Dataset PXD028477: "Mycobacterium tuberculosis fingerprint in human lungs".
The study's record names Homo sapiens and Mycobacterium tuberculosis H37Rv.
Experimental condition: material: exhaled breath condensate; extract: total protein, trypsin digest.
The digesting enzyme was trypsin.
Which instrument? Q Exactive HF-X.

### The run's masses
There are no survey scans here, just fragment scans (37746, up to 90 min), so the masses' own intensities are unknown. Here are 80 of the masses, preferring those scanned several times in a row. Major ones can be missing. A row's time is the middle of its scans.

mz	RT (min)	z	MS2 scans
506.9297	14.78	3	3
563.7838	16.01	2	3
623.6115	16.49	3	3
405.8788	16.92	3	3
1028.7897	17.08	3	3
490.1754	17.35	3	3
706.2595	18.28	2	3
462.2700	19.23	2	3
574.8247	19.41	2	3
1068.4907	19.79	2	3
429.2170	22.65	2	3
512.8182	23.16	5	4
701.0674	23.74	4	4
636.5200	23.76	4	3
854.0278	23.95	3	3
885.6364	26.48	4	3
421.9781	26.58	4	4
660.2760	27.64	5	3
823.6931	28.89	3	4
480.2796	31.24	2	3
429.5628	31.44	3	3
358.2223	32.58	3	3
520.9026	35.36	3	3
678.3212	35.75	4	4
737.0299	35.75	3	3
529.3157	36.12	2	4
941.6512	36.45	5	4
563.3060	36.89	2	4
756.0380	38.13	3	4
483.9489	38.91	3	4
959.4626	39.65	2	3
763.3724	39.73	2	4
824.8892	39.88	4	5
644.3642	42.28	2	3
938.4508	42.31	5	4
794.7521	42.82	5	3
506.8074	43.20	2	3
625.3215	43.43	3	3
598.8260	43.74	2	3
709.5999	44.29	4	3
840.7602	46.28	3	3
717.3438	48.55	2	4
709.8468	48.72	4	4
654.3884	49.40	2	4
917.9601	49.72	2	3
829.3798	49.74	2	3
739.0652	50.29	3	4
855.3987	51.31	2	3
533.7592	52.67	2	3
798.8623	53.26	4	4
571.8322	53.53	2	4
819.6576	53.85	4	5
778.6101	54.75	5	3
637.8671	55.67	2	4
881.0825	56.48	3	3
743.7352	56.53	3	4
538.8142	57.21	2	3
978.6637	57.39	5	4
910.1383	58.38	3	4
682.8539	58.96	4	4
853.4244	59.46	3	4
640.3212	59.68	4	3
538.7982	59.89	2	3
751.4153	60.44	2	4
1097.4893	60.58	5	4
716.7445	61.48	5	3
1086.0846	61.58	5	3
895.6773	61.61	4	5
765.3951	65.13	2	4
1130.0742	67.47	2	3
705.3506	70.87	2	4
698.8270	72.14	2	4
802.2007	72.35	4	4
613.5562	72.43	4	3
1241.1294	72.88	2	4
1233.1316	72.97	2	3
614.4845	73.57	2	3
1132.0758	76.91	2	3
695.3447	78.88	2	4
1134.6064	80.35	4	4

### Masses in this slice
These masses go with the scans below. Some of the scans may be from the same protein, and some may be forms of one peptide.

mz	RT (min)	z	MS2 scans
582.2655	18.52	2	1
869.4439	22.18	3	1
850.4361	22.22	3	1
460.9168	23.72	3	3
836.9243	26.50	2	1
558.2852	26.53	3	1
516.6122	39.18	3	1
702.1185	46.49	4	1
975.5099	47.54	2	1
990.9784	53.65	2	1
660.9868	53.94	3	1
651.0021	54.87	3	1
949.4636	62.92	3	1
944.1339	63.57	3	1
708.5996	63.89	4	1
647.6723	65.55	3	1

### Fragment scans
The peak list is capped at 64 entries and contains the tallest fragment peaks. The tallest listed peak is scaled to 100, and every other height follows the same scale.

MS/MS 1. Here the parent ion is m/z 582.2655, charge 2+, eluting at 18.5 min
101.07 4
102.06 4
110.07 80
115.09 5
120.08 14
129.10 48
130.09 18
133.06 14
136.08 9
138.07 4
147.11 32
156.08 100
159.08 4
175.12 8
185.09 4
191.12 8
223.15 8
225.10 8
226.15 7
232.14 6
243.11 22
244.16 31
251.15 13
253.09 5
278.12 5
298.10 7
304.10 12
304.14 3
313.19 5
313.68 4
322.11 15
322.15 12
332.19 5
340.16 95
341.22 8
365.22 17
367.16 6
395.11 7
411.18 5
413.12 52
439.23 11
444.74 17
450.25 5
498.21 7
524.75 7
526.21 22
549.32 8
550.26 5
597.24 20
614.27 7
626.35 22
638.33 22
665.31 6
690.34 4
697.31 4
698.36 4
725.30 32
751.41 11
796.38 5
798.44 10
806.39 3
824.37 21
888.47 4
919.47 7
Suggested sequence: DC(+57.02)HLAQVPSH (confidence 0.99)
Peak annotations:
- y1+ +H, 156.08
- y2+ +S, 243.11
- y3+ +P, 340.16
- y4+ +V, 439.23
- y6+ +AQ, 638.33
- y7+ +L, 751.41
- y8+ +H, 888.47
- y8++, 444.74
- y9++ +C(+57.02), 524.75
- b3+ +DC(+57.02)H, 413.12
- b4+ +L, 526.21
- b5+ +A, 597.24
- b6+ +Q, 725.30
- b7+ +V, 824.37
- y1-H2O+, 138.07
- y2-H2O+, 225.10
- y3-H2O+, 322.15
- y5-NH3+, 550.26
- b3-H2O+, 395.11
- a4+, 498.21
- a6+, 697.31
- a7+, 796.38
- int. PS, 185.09
- int. HL-CO, 223.15
- int. HL, 251.15
- int. C(+57.02)H, 298.10
- int. LAQ, 313.19
- int. C(+57.02)HL, 411.18
- int. HLAQ, 450.25
- imm. Q, 101.07
- imm. H, 110.07

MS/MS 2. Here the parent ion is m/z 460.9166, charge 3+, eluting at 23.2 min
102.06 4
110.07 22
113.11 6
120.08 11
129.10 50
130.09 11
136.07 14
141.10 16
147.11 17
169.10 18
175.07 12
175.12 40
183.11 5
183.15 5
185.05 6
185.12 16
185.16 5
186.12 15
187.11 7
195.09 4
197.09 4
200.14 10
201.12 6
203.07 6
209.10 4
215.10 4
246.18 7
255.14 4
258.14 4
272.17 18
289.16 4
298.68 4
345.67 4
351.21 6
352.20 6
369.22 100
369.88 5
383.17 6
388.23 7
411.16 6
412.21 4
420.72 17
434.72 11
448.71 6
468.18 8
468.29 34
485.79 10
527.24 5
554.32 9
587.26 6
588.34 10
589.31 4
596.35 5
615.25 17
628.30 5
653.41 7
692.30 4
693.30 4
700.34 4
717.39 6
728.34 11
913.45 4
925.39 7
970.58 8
Suggested sequence: DSAHGFLK(+57.02)VPPR (confidence 0.90)
Peak annotations:
- y1+ +R, 175.12
- y2+ +P, 272.17
- y3+ +P, 369.22
- y3++, 185.12
- y4+ +V, 468.29
- y5+ +K(+57.02), 653.41
- y8+ +GFL, 970.58
- y8++, 485.79
- y9++ +H, 554.32
- y9+++, 369.88
- b2+ +DS, 203.07
- b4+ +AH, 411.16
- b5+ +G, 468.18
- b6+ +F, 615.25
- b7+ +L, 728.34
- b8+ +K(+57.02), 913.45
- y2-NH3+, 255.14
- y3-H2O+, 351.21
- y3-NH3+, 352.20
- b2-H2O+, 185.05
- b8-NH3++, 448.71
- a2+, 175.07
- a4+, 383.17
- a6+, 587.26
- a7+, 700.34
- int. HG, 195.09
- int. AH, 209.10
- imm. H, 110.07
- imm. F, 120.08

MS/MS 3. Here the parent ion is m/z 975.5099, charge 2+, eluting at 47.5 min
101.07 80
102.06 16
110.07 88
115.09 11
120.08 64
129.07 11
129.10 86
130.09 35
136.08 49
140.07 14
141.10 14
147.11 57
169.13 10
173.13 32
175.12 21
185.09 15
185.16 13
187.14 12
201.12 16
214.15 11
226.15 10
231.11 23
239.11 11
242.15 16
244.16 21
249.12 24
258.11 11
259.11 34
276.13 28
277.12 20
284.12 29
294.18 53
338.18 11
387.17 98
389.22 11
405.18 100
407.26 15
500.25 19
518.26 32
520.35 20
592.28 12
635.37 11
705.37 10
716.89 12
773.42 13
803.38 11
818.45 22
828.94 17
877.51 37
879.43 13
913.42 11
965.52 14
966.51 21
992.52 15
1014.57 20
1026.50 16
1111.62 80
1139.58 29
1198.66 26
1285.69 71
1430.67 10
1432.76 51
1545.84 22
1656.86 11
Suggested sequence: EFQLFSSPHGK(+57.02)DLLFK (confidence 0.70)
Peak annotations:
- y1+ +K, 147.11
- y2+ +F, 294.18
- y3+ +L, 407.26
- y4+ +L, 520.35
- y5+ +D, 635.37
- y7+ +GK(+57.02), 877.51
- y8+ +H, 1014.57
- y9+ +P, 1111.62
- y10+ +S, 1198.66
- y11+ +S, 1285.69
- y12+ +F, 1432.76
- y12++, 716.89
- y13+ +L, 1545.84
- y13++, 773.42
- b2+ +EF, 277.12
- b3+ +Q, 405.18
- b4+ +L, 518.26
- b12+, 1430.67
- y1-H2O+, 129.10
- y1-NH3+, 130.09
- y14-NH3++, 828.94
- b2-H2O+, 259.11
- b3-H2O+, 387.17
- b4-H2O+, 500.25
- a1+, 102.06
- a2+, 249.12
- p-H2O++, 966.51
- int. SP, 185.09
- int. QL-CO, 214.15
- int. QL, 242.15
- int. FQ, 276.13
- int. FQL, 389.22
- int. PHGK(+57.02)D, 592.28
- int. PHGK(+57.02)DL, 705.37
- imm. Q, 101.07
- imm. H, 110.07
- imm. F, 120.08

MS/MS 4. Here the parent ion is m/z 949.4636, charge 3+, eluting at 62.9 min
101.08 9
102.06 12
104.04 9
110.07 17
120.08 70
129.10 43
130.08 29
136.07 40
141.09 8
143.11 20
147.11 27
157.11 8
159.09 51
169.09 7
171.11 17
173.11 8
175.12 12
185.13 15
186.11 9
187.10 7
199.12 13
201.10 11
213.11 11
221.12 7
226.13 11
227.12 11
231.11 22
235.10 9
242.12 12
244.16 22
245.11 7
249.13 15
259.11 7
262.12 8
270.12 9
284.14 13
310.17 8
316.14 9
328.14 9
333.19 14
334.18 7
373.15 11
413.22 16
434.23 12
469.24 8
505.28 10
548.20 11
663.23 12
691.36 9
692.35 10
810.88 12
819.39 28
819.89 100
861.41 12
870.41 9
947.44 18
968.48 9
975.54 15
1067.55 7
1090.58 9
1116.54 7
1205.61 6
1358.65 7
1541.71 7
Suggested sequence: SM(+15.99)GGKEDLIWELLNQAQEHFGK(+57.02)DK (confidence 0.25) / SM(+15.99)GGKEDLIWELLNQAQEH(+57.02)FGKDK (confidence 0.05)
Peak annotations, assuming the first:
- y1+ +K, 147.11
- y9+, 1116.54
- y11+ +NQ, 1358.65
- b9+, 947.44
- y2-NH3+, 245.11
- b5-CH4SO+, 413.22
- imm. E, 102.06
- imm. H, 110.07
- imm. F, 120.08
- imm. W, 159.09

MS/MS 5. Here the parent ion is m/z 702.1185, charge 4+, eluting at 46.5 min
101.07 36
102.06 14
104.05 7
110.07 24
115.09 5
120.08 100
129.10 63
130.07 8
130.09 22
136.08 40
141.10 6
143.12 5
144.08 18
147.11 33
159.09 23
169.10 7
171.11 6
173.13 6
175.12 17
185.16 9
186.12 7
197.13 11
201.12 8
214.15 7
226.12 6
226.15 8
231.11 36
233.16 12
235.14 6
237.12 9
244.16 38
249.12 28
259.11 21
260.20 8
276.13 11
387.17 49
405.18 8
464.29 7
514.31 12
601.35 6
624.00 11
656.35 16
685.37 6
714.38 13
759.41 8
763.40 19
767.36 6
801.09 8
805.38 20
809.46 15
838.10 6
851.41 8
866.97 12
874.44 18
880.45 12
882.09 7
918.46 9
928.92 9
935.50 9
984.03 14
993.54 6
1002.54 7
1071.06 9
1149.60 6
Suggested sequence: EFQLFSSPHGK(+57.02)DLLFKDSAHGFLK (confidence 0.65)
Peak annotations:
- y1+ +K, 147.11
- y2+ +L, 260.20
- y4+ +GF, 464.29
- y5+ +H, 601.35
- y5+++, 201.12
- y7+ +SA, 759.41
- y8+ +D, 874.44
- y9+ +K, 1002.54
- y10+ +F, 1149.60
- y15++, 866.97
- y16++ +H, 935.50
- y16+++, 624.00
- y17++ +P, 984.03
- y17+++, 656.35
- y18+++ +S, 685.37
- y19++ +S, 1071.06
- y19+++, 714.38
- y20+++ +F, 763.40
- y21+++ +L, 801.09
- b3+ +EFQ, 405.18
- y1-H2O+, 129.10
- y1-NH3+, 130.09
- b2-H2O+, 259.11
- b3-H2O+, 387.17
- a1+, 102.06
- a2+, 249.12
- int. FQ, 276.13
- imm. Q, 101.07
- imm. H, 110.07
- imm. F, 120.08

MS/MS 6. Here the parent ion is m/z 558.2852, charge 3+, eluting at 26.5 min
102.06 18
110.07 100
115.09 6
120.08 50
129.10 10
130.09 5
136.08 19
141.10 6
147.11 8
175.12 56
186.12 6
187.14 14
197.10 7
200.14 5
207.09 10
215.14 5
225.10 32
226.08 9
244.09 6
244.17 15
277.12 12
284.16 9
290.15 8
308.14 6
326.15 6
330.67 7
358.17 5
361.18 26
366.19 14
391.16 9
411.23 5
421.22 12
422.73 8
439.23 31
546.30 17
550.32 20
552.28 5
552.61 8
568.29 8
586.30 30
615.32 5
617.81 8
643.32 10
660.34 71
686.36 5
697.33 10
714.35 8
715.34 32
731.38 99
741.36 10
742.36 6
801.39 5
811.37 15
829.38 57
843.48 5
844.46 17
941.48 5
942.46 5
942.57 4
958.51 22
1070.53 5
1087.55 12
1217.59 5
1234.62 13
Suggested sequence: HSTIFENLANK(+57.02)ADR (confidence 0.90)
Peak annotations:
- y1+ +R, 175.12
- y2+ +D, 290.15
- y3+ +A, 361.18
- y4+ +K(+57.02), 546.30
- y5+ +N, 660.34
- y5++, 330.67
- y6+ +A, 731.38
- y6++, 366.19
- y7+ +L, 844.46
- y7++, 422.73
- y8+ +N, 958.51
- y9+ +E, 1087.55
- y10+ +F, 1234.62
- y10++, 617.81
- b2+ +HS, 225.10
- b3+ +T, 326.15
- b4+ +I, 439.23
- b5+ +F, 586.30
- b6+ +E, 715.34
- b6++, 358.17
- b7+ +N, 829.38
- y5-NH3+, 643.32
- y6-NH3+, 714.35
- y8-NH3+, 941.48
- y9-NH3+, 1070.53
- y10-NH3+, 1217.59
- b2-H2O+, 207.09
- b3-H2O+, 308.14
- b4-H2O+, 421.22
- b5-H2O+, 568.29
- b6-H2O+, 697.33
- b7-H2O+, 811.37
- a2+, 197.10
- a4+, 411.23
- a7+, 801.39
- p-H2O+++, 552.28
- p-NH3+++, 552.61
- int. TI-CO, 187.14
- int. TI, 215.14
- int. EN-H2O, 226.08
- int. EN, 244.09
- int. FE, 277.12
- int. FEN, 391.16
- imm. E, 102.06
- imm. H, 110.07
- imm. F, 120.08

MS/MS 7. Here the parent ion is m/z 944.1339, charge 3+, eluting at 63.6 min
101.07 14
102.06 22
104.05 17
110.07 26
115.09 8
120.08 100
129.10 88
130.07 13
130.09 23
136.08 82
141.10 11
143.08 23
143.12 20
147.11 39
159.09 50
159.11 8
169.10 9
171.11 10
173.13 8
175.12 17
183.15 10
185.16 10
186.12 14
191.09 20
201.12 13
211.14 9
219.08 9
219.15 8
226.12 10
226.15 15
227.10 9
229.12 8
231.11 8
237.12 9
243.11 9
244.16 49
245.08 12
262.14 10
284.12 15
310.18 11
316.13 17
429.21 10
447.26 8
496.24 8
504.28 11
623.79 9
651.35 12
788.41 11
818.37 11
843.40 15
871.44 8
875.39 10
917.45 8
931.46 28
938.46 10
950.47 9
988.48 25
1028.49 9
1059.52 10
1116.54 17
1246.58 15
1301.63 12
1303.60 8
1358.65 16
Suggested sequence: SMGGKEDLIWELLNQAQEHFGK(+57.02)DK (confidence 0.90)
Peak annotations:
- y1+ +K, 147.11
- y2+ +D, 262.14
- y3+ +K(+57.02), 447.26
- y4+ +G, 504.28
- y5+ +F, 651.35
- y6+ +H, 788.41
- y7+ +E, 917.45
- y9+ +AQ, 1116.54
- y11+ +NQ, 1358.65
- y15++, 950.47
- y22+++, 871.44
- b2+ +SM, 219.08
- b5++ +GGK, 231.11
- b8+ +EDL, 818.37
- b9+ +I, 931.46
- b11+ +WE, 1246.58
- b11++, 623.79
- y1-H2O+, 129.10
- y1-NH3+, 130.09
- y8-NH3+, 1028.49
- a2+, 191.09
- p-NH3+++, 938.46
- int. GK, 186.12
- int. DL-CO, 201.12
- int. DL, 229.12
- int. NQ, 243.11
- int. ED, 245.08
- int. WE, 316.13
- int. IWE, 429.21
- imm. Q, 101.07
- imm. E, 102.06
- imm. M, 104.05
- imm. H, 110.07
- imm. F, 120.08
- imm. W, 159.09

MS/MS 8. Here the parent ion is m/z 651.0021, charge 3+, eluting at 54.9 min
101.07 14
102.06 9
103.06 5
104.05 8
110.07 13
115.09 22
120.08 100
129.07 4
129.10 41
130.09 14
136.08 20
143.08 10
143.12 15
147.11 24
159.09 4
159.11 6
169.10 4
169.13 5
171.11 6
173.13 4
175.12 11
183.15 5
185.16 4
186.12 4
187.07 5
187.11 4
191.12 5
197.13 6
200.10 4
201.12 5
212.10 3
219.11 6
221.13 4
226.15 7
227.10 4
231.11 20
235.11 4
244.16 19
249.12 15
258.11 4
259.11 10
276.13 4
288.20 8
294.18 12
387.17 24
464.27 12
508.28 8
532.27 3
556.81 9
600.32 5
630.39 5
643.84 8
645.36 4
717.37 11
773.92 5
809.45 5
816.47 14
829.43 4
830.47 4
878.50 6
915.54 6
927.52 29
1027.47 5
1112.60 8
Suggested sequence: EFQLFSSPHGK(+58.01)DLLFK (confidence 0.70)
Peak annotations:
- y1+ +K, 147.11
- y2+ +F, 294.18
- y7+, 878.50
- y8++ +H, 508.28
- y9+ +P, 1112.60
- y9++, 556.81
- y10++ +S, 600.32
- y11++ +S, 643.84
- y12++ +F, 717.37
- y13++ +L, 773.92
- y1-H2O+, 129.10
- y1-NH3+, 130.09
- b2-H2O+, 259.11
- b3-H2O+, 387.17
- a1+, 102.06
- a2+, 249.12
- int. FS, 235.11
- int. FQ, 276.13
- imm. Q, 101.07
- imm. H, 110.07
- imm. F, 120.08

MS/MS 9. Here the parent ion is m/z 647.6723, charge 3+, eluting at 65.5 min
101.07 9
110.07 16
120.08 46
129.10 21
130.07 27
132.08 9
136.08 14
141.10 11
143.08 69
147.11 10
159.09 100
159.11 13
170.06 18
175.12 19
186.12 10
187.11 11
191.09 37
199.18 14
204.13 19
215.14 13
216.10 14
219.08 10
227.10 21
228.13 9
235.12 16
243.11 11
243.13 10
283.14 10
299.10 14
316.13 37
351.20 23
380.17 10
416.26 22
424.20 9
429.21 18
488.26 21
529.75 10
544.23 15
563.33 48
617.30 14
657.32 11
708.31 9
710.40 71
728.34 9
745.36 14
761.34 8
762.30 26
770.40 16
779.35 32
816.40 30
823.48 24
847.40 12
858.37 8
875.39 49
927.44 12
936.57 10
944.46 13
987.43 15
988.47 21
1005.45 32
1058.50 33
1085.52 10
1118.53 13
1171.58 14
Suggested sequence: DLIWELLNQAQEHFGK (confidence 0.90)
Peak annotations:
- y1+ +K, 147.11
- y2+ +G, 204.13
- y3+ +F, 351.20
- y4+ +H, 488.26
- y5+ +E, 617.30
- y6+ +Q, 745.36
- y7+ +A, 816.40
- y8+ +Q, 944.46
- y9+ +N, 1058.50
- y9++, 529.75
- y10+ +L, 1171.58
- b5+, 657.32
- b6+ +L, 770.40
- y1-H2O+, 129.10
- y2-H2O+, 186.12
- y2-NH3+, 187.11
- y6-NH3+, 728.34
- y8-NH3+, 927.44
- int. IWE, 429.21
- imm. Q, 101.07
- imm. H, 110.07
- imm. F, 120.08
- imm. W, 159.09

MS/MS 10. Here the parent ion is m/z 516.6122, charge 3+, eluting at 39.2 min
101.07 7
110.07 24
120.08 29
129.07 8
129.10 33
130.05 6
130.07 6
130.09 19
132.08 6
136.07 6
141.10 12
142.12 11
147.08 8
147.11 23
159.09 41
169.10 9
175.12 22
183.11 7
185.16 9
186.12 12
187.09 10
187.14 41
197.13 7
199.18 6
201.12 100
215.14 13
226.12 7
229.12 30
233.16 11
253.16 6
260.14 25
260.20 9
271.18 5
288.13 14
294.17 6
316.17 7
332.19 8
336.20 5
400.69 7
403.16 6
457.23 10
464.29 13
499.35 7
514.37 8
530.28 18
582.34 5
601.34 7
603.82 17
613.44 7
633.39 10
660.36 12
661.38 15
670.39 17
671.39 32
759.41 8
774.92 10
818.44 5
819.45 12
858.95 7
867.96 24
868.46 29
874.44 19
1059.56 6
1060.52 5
Suggested sequence: DLLFK(+57.02)DSAHGFLK (confidence 0.90)
Peak annotations:
- y1+ +K, 147.11
- y2+ +L, 260.20
- y4+ +GF, 464.29
- y5+ +H, 601.34
- y7+ +SA, 759.41
- y8+ +D, 874.44
- y9+ +K(+57.02), 1059.56
- y9++, 530.28
- y10++ +F, 603.82
- y11++ +L, 660.36
- b2+ +DL, 229.12
- y1-H2O+, 129.10
- y1-NH3+, 130.09
- a2+, 201.12
- imm. H, 110.07
- imm. F, 120.08

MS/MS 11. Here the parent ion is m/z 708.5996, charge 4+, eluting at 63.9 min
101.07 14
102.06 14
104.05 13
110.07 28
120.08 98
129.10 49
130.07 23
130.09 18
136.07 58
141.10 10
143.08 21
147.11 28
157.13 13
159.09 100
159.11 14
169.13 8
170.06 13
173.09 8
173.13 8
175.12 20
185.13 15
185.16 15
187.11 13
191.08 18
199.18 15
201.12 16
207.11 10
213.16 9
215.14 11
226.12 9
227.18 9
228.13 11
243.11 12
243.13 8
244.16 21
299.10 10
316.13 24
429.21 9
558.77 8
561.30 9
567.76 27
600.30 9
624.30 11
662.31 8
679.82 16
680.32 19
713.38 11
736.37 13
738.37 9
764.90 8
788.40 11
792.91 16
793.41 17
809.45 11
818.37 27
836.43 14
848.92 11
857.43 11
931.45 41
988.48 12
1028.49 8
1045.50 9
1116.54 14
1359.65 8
Suggested sequence: SMGGKEDLIWELLNQAQEHFGK(+58.01)DK (confidence 0.25)
Peak annotations:
- y1+ +K, 147.11
- y11++, 680.32
- y13++ +LL, 793.41
- b8+, 818.37
- b9+ +I, 931.45
- b12+ +WEL, 1359.65
- b22+++, 857.43
- y1-H2O+, 129.10
- y1-NH3+, 130.09
- y8-H2O+, 1028.49
- b15-H2O++, 848.92
- a2+, 191.08
- int. IWE, 429.21
- imm. Q, 101.07
- imm. E, 102.06
- imm. M, 104.05
- imm. H, 110.07
- imm. F, 120.08
- imm. W, 159.09

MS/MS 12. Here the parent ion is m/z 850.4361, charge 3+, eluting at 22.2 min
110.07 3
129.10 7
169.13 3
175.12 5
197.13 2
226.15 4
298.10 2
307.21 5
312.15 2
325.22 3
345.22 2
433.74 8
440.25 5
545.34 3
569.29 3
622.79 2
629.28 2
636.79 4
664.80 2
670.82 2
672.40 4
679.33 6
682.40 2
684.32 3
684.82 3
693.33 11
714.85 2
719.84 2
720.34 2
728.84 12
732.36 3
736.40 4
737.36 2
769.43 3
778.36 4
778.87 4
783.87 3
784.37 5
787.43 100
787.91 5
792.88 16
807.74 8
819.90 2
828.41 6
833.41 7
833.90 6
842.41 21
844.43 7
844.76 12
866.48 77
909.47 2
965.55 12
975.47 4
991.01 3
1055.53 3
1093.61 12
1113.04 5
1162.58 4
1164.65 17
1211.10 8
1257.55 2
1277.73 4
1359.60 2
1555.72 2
Suggested sequence: KPVDEYKDC(+57.02)HLAQVPSHTVVAR (confidence 0.99)
Peak annotations:
- y1+ +R, 175.12
- y3+ +VA, 345.22
- y5+ +TV, 545.34
- y6+ +H, 682.40
- y7+ +S, 769.43
- y8+ +P, 866.48
- y8++, 433.74
- y9+ +V, 965.55
- y10+ +Q, 1093.61
- y11+ +A, 1164.65
- y12+ +L, 1277.73
- y14++ +C(+57.02)H, 787.91
- y16++ +KD, 909.47
- y17++ +Y, 991.01
- y18++ +E, 1055.53
- y19++ +D, 1113.04
- y20++ +V, 1162.58
- y21++ +P, 1211.10
- y21+++, 807.74
- b2+ +KP, 226.15
- b3+ +V, 325.22
- b4+ +D, 440.25
- b5+ +E, 569.29
- b6+ +Y, 732.36
- b8+ +KD, 975.47
- b10++ +C(+57.02)H, 636.79
- b11++ +L, 693.33
- b12++ +A, 728.84
- b13++ +Q, 792.88
- b14++ +V, 842.41
- b3-H2O+, 307.21
- b11-H2O++, 684.32
- b11-NH3++, 684.82
- b12-H2O++, 719.84
- b12-NH3++, 720.34
- b13-H2O++, 783.87
- b13-NH3++, 784.37
- b14-H2O++, 833.41
- b14-NH3++, 833.90
- p-H2O+++, 844.43
- p-NH3+++, 844.76
- int. PV-CO, 169.13
- int. PV, 197.13
- int. C(+57.02)H, 298.10
- int. PVD, 312.15
- imm. H, 110.07

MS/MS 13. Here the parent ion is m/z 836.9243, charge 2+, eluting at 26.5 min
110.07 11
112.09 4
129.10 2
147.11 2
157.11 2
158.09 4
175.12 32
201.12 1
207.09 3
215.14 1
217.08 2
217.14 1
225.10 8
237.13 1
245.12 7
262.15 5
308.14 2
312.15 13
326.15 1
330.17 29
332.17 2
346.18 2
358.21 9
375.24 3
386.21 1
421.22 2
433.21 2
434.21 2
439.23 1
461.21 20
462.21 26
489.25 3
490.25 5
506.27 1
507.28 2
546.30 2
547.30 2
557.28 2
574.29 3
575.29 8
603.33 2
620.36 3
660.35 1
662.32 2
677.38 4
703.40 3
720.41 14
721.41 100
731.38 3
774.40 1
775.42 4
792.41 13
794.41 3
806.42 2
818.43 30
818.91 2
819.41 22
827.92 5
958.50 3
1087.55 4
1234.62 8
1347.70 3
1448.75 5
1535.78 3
Same neutral mass as scan 6, at another charge and at about the same time. Shared peaks include that scan's b4+, y1+, y4+, y5+, y6+, y8+, y9+ and y10+.
Suggested sequence: HSTIFENLANK(+57.02)ADR (confidence 0.70)
Peak annotations:
- y1+ +R, 175.12
- y4+ +K(+57.02)AD, 546.30
- y5+ +N, 660.35
- y6+ +A, 731.38
- y8+ +NL, 958.50
- y9+ +E, 1087.55
- y10+ +F, 1234.62
- y11+ +I, 1347.70
- y12+ +T, 1448.75
- y13+ +S, 1535.78
- b2+ +HS, 225.10
- b3+ +T, 326.15
- b4+ +I, 439.23
- y1-H2O+, 157.11
- y1-NH3+, 158.09
- b2-H2O+, 207.09
- b3-H2O+, 308.14
- b4-H2O+, 421.22
- p-H2O++, 827.92
- imm. H, 110.07
- imm. R-NH3, 112.09

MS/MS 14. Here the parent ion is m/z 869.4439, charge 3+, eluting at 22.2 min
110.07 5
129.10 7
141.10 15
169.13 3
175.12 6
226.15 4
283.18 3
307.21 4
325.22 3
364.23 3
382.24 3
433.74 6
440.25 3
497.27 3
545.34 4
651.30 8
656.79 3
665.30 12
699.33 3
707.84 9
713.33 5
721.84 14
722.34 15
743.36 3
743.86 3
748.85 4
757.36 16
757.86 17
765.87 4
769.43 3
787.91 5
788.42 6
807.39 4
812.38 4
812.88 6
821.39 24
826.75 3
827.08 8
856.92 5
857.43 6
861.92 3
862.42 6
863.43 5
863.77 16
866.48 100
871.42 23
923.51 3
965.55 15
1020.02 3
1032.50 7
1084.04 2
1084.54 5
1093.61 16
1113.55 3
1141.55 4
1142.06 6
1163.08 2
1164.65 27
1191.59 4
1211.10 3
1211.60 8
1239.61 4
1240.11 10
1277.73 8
Against scan 12, the neutral mass is about 57.02 Da heavier. Recurring here: scan 12's y7+, y8+, y8++, y9+, y10+, y11+, y12+ and y14++. Shifted by that mass, divided by the ion's charge: scan 12's b8+ to 1032.50, b10++ to 665.30, b11++ to 721.84, b12++ to 757.36, b13++ to 821.39.
Suggested sequence: KPVDEYK(+57.02)DC(+57.02)HLAQVPSHTVVAR (confidence 0.65) / KPVDE(+57.02)YKDC(+57.02)HLAQVPSHTVVAR (confidence 0.05)
Peak annotations, assuming the first:
- y1+ +R, 175.12
- y5+, 545.34
- y7+ +SH, 769.43
- y8+ +P, 866.48
- y8++, 433.74
- y9+ +V, 965.55
- y10+ +Q, 1093.61
- y11+ +A, 1164.65
- y12+ +L, 1277.73
- y14++ +C(+57.02)H, 787.91
- y18++, 1084.04
- y19++ +D, 1141.55
- y21++ +PV, 1239.61
- y21+++, 826.75
- b2+ +KP, 226.15
- b3+ +V, 325.22
- b4+ +D, 440.25
- b8+, 1032.50
- b10++ +C(+57.02)H, 665.30
- b11++ +L, 721.84
- b12++ +A, 757.36
- b13++ +Q, 821.39
- b3-H2O+, 307.21
- b10-NH3++, 656.79
- b11-NH3++, 713.33
- b12-NH3++, 748.85
- b13-H2O++, 812.38
- b13-NH3++, 812.88
- b14-H2O++, 861.92
- b14-NH3++, 862.42
- p-H2O+++, 863.43
- p-NH3+++, 863.77
- imm. H, 110.07
- b11++ iso1, 722.34
- b12++ iso1, 757.86
- y14++ iso1, 788.42
- y21+++ iso1, 827.08
- y18++ iso1, 1084.54
- y19++ iso1, 1142.06
- y21++ iso1, 1240.11

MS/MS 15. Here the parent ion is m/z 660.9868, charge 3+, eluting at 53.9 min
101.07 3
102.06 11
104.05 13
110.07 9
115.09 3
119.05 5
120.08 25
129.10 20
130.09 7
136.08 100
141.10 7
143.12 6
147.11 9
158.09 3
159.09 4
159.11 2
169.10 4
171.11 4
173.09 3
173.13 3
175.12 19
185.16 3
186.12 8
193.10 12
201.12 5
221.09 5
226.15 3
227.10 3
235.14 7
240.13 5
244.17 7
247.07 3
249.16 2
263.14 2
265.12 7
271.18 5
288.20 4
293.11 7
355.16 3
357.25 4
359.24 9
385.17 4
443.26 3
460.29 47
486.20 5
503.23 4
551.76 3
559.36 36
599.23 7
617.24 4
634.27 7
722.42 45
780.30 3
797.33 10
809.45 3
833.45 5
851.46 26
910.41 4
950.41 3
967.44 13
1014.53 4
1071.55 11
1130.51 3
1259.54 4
Suggested sequence: MDAK(+57.02)MYLGYEYVTAIR (confidence 0.70)
Peak annotations:
- y1+ +R, 175.12
- y2+ +I, 288.20
- y3+ +A, 359.24
- y4+ +T, 460.29
- y5+ +V, 559.36
- y6+ +Y, 722.42
- y7+ +E, 851.46
- y8+ +Y, 1014.53
- y9+ +G, 1071.55
- b2+ +MD, 247.07
- b4+ +AK(+57.02), 503.23
- b5+ +M, 634.27
- b6+ +Y, 797.33
- b7+ +L, 910.41
- b8+ +G, 967.44
- b9+ +Y, 1130.51
- b10+ +E, 1259.54
- y1-NH3+, 158.09
- y2-NH3+, 271.18
- y4-NH3+, 443.26
- y7-H2O+, 833.45
- b4-NH3+, 486.20
- b5-NH3+, 617.24
- b6-NH3+, 780.30
- b8-NH3+, 950.41
- int. LG-CO, 143.12
- int. LG, 171.11
- int. TA, 173.09
- int. VT-CO, 173.13
- int. GY-CO, 193.10
- int. VT, 201.12
- int. GY, 221.09
- int. YV-CO, 235.14
- int. YV, 263.14
- int. YE-CO, 265.12
- int. YE, 293.11
- imm. E, 102.06
- imm. M, 104.05
- imm. Y, 136.08

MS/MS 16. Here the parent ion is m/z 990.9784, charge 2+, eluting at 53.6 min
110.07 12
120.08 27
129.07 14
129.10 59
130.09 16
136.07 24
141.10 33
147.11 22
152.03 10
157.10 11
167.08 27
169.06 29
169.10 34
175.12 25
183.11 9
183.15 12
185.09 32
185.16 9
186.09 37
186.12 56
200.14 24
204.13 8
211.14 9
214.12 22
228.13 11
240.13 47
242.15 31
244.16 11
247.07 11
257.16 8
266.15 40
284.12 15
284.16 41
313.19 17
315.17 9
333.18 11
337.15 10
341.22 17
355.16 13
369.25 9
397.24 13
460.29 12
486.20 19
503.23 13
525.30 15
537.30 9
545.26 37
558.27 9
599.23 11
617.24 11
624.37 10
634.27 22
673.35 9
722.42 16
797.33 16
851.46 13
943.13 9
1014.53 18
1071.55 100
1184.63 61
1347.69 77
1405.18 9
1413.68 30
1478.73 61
Suggested sequence: MDAK(+57.02)MYLGYEYVTAIR (confidence 0.70)
Peak annotations:
- y1+ +R, 175.12
- y4+ +TAI, 460.29
- y6+ +YV, 722.42
- y7+ +E, 851.46
- y8+ +Y, 1014.53
- y9+ +G, 1071.55
- y10+ +L, 1184.63
- y11+ +Y, 1347.69
- y12+ +M, 1478.73
- b2+ +MD, 247.07
- b4+ +AK(+57.02), 503.23
- b5+ +M, 634.27
- b6+ +Y, 797.33
- b4-NH3+, 486.20
- b5-NH3+, 617.24
- imm. Y, 136.07

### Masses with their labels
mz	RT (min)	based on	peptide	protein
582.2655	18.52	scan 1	DC(+57.02)HLAQVPSH	TF
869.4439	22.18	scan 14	KPVDEYK(+57.02)DC(+57.02)HLAQVPSHTVVAR (uncertain)	TF, if the peptide is right
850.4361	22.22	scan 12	KPVDEYKDC(+57.02)HLAQVPSHTVVAR	TF
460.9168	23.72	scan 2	DSAHGFLK(+57.02)VPPR	TF
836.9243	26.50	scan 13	HSTIFENLANK(+57.02)ADR (uncertain)	TF, if the peptide is right
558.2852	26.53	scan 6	HSTIFENLANK(+57.02)ADR	TF
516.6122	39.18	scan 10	DLLFK(+57.02)DSAHGFLK	TF
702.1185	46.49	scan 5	EFQLFSSPHGK(+57.02)DLLFKDSAHGFLK (uncertain)	TF, if the peptide is right
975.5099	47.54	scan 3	EFQLFSSPHGK(+57.02)DLLFK (uncertain)	TF, if the peptide is right
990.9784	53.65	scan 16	MDAK(+57.02)MYLGYEYVTAIR (uncertain)	TF, if the peptide is right
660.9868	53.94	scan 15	MDAK(+57.02)MYLGYEYVTAIR (uncertain)	TF, if the peptide is right
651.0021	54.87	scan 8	EFQLFSSPHGK(+58.01)DLLFK (uncertain)	TF, if the peptide is right
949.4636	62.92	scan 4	SM(+15.99)GGKEDLIWELLNQAQEHFGK(+57.02)DK (only a guess)	TF, if the peptide is right
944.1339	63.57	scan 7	SMGGKEDLIWELLNQAQEHFGK(+57.02)DK	TF
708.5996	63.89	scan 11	SMGGKEDLIWELLNQAQEHFGK(+58.01)DK (only a guess)	TF, if the peptide is right
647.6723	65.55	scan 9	DLIWELLNQAQEHFGK	TF

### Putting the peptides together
- Scans 1, 2, 6, 7, 9, 10 and 12: 7 peptides of Serotransferrin (TF, P02787). These scans cover residues 226-239, 252-297 and 311-327 of its 698 residues. Scans 3, 4, 5, 8, 11, 13, 14, 15 and 16 may belong here too.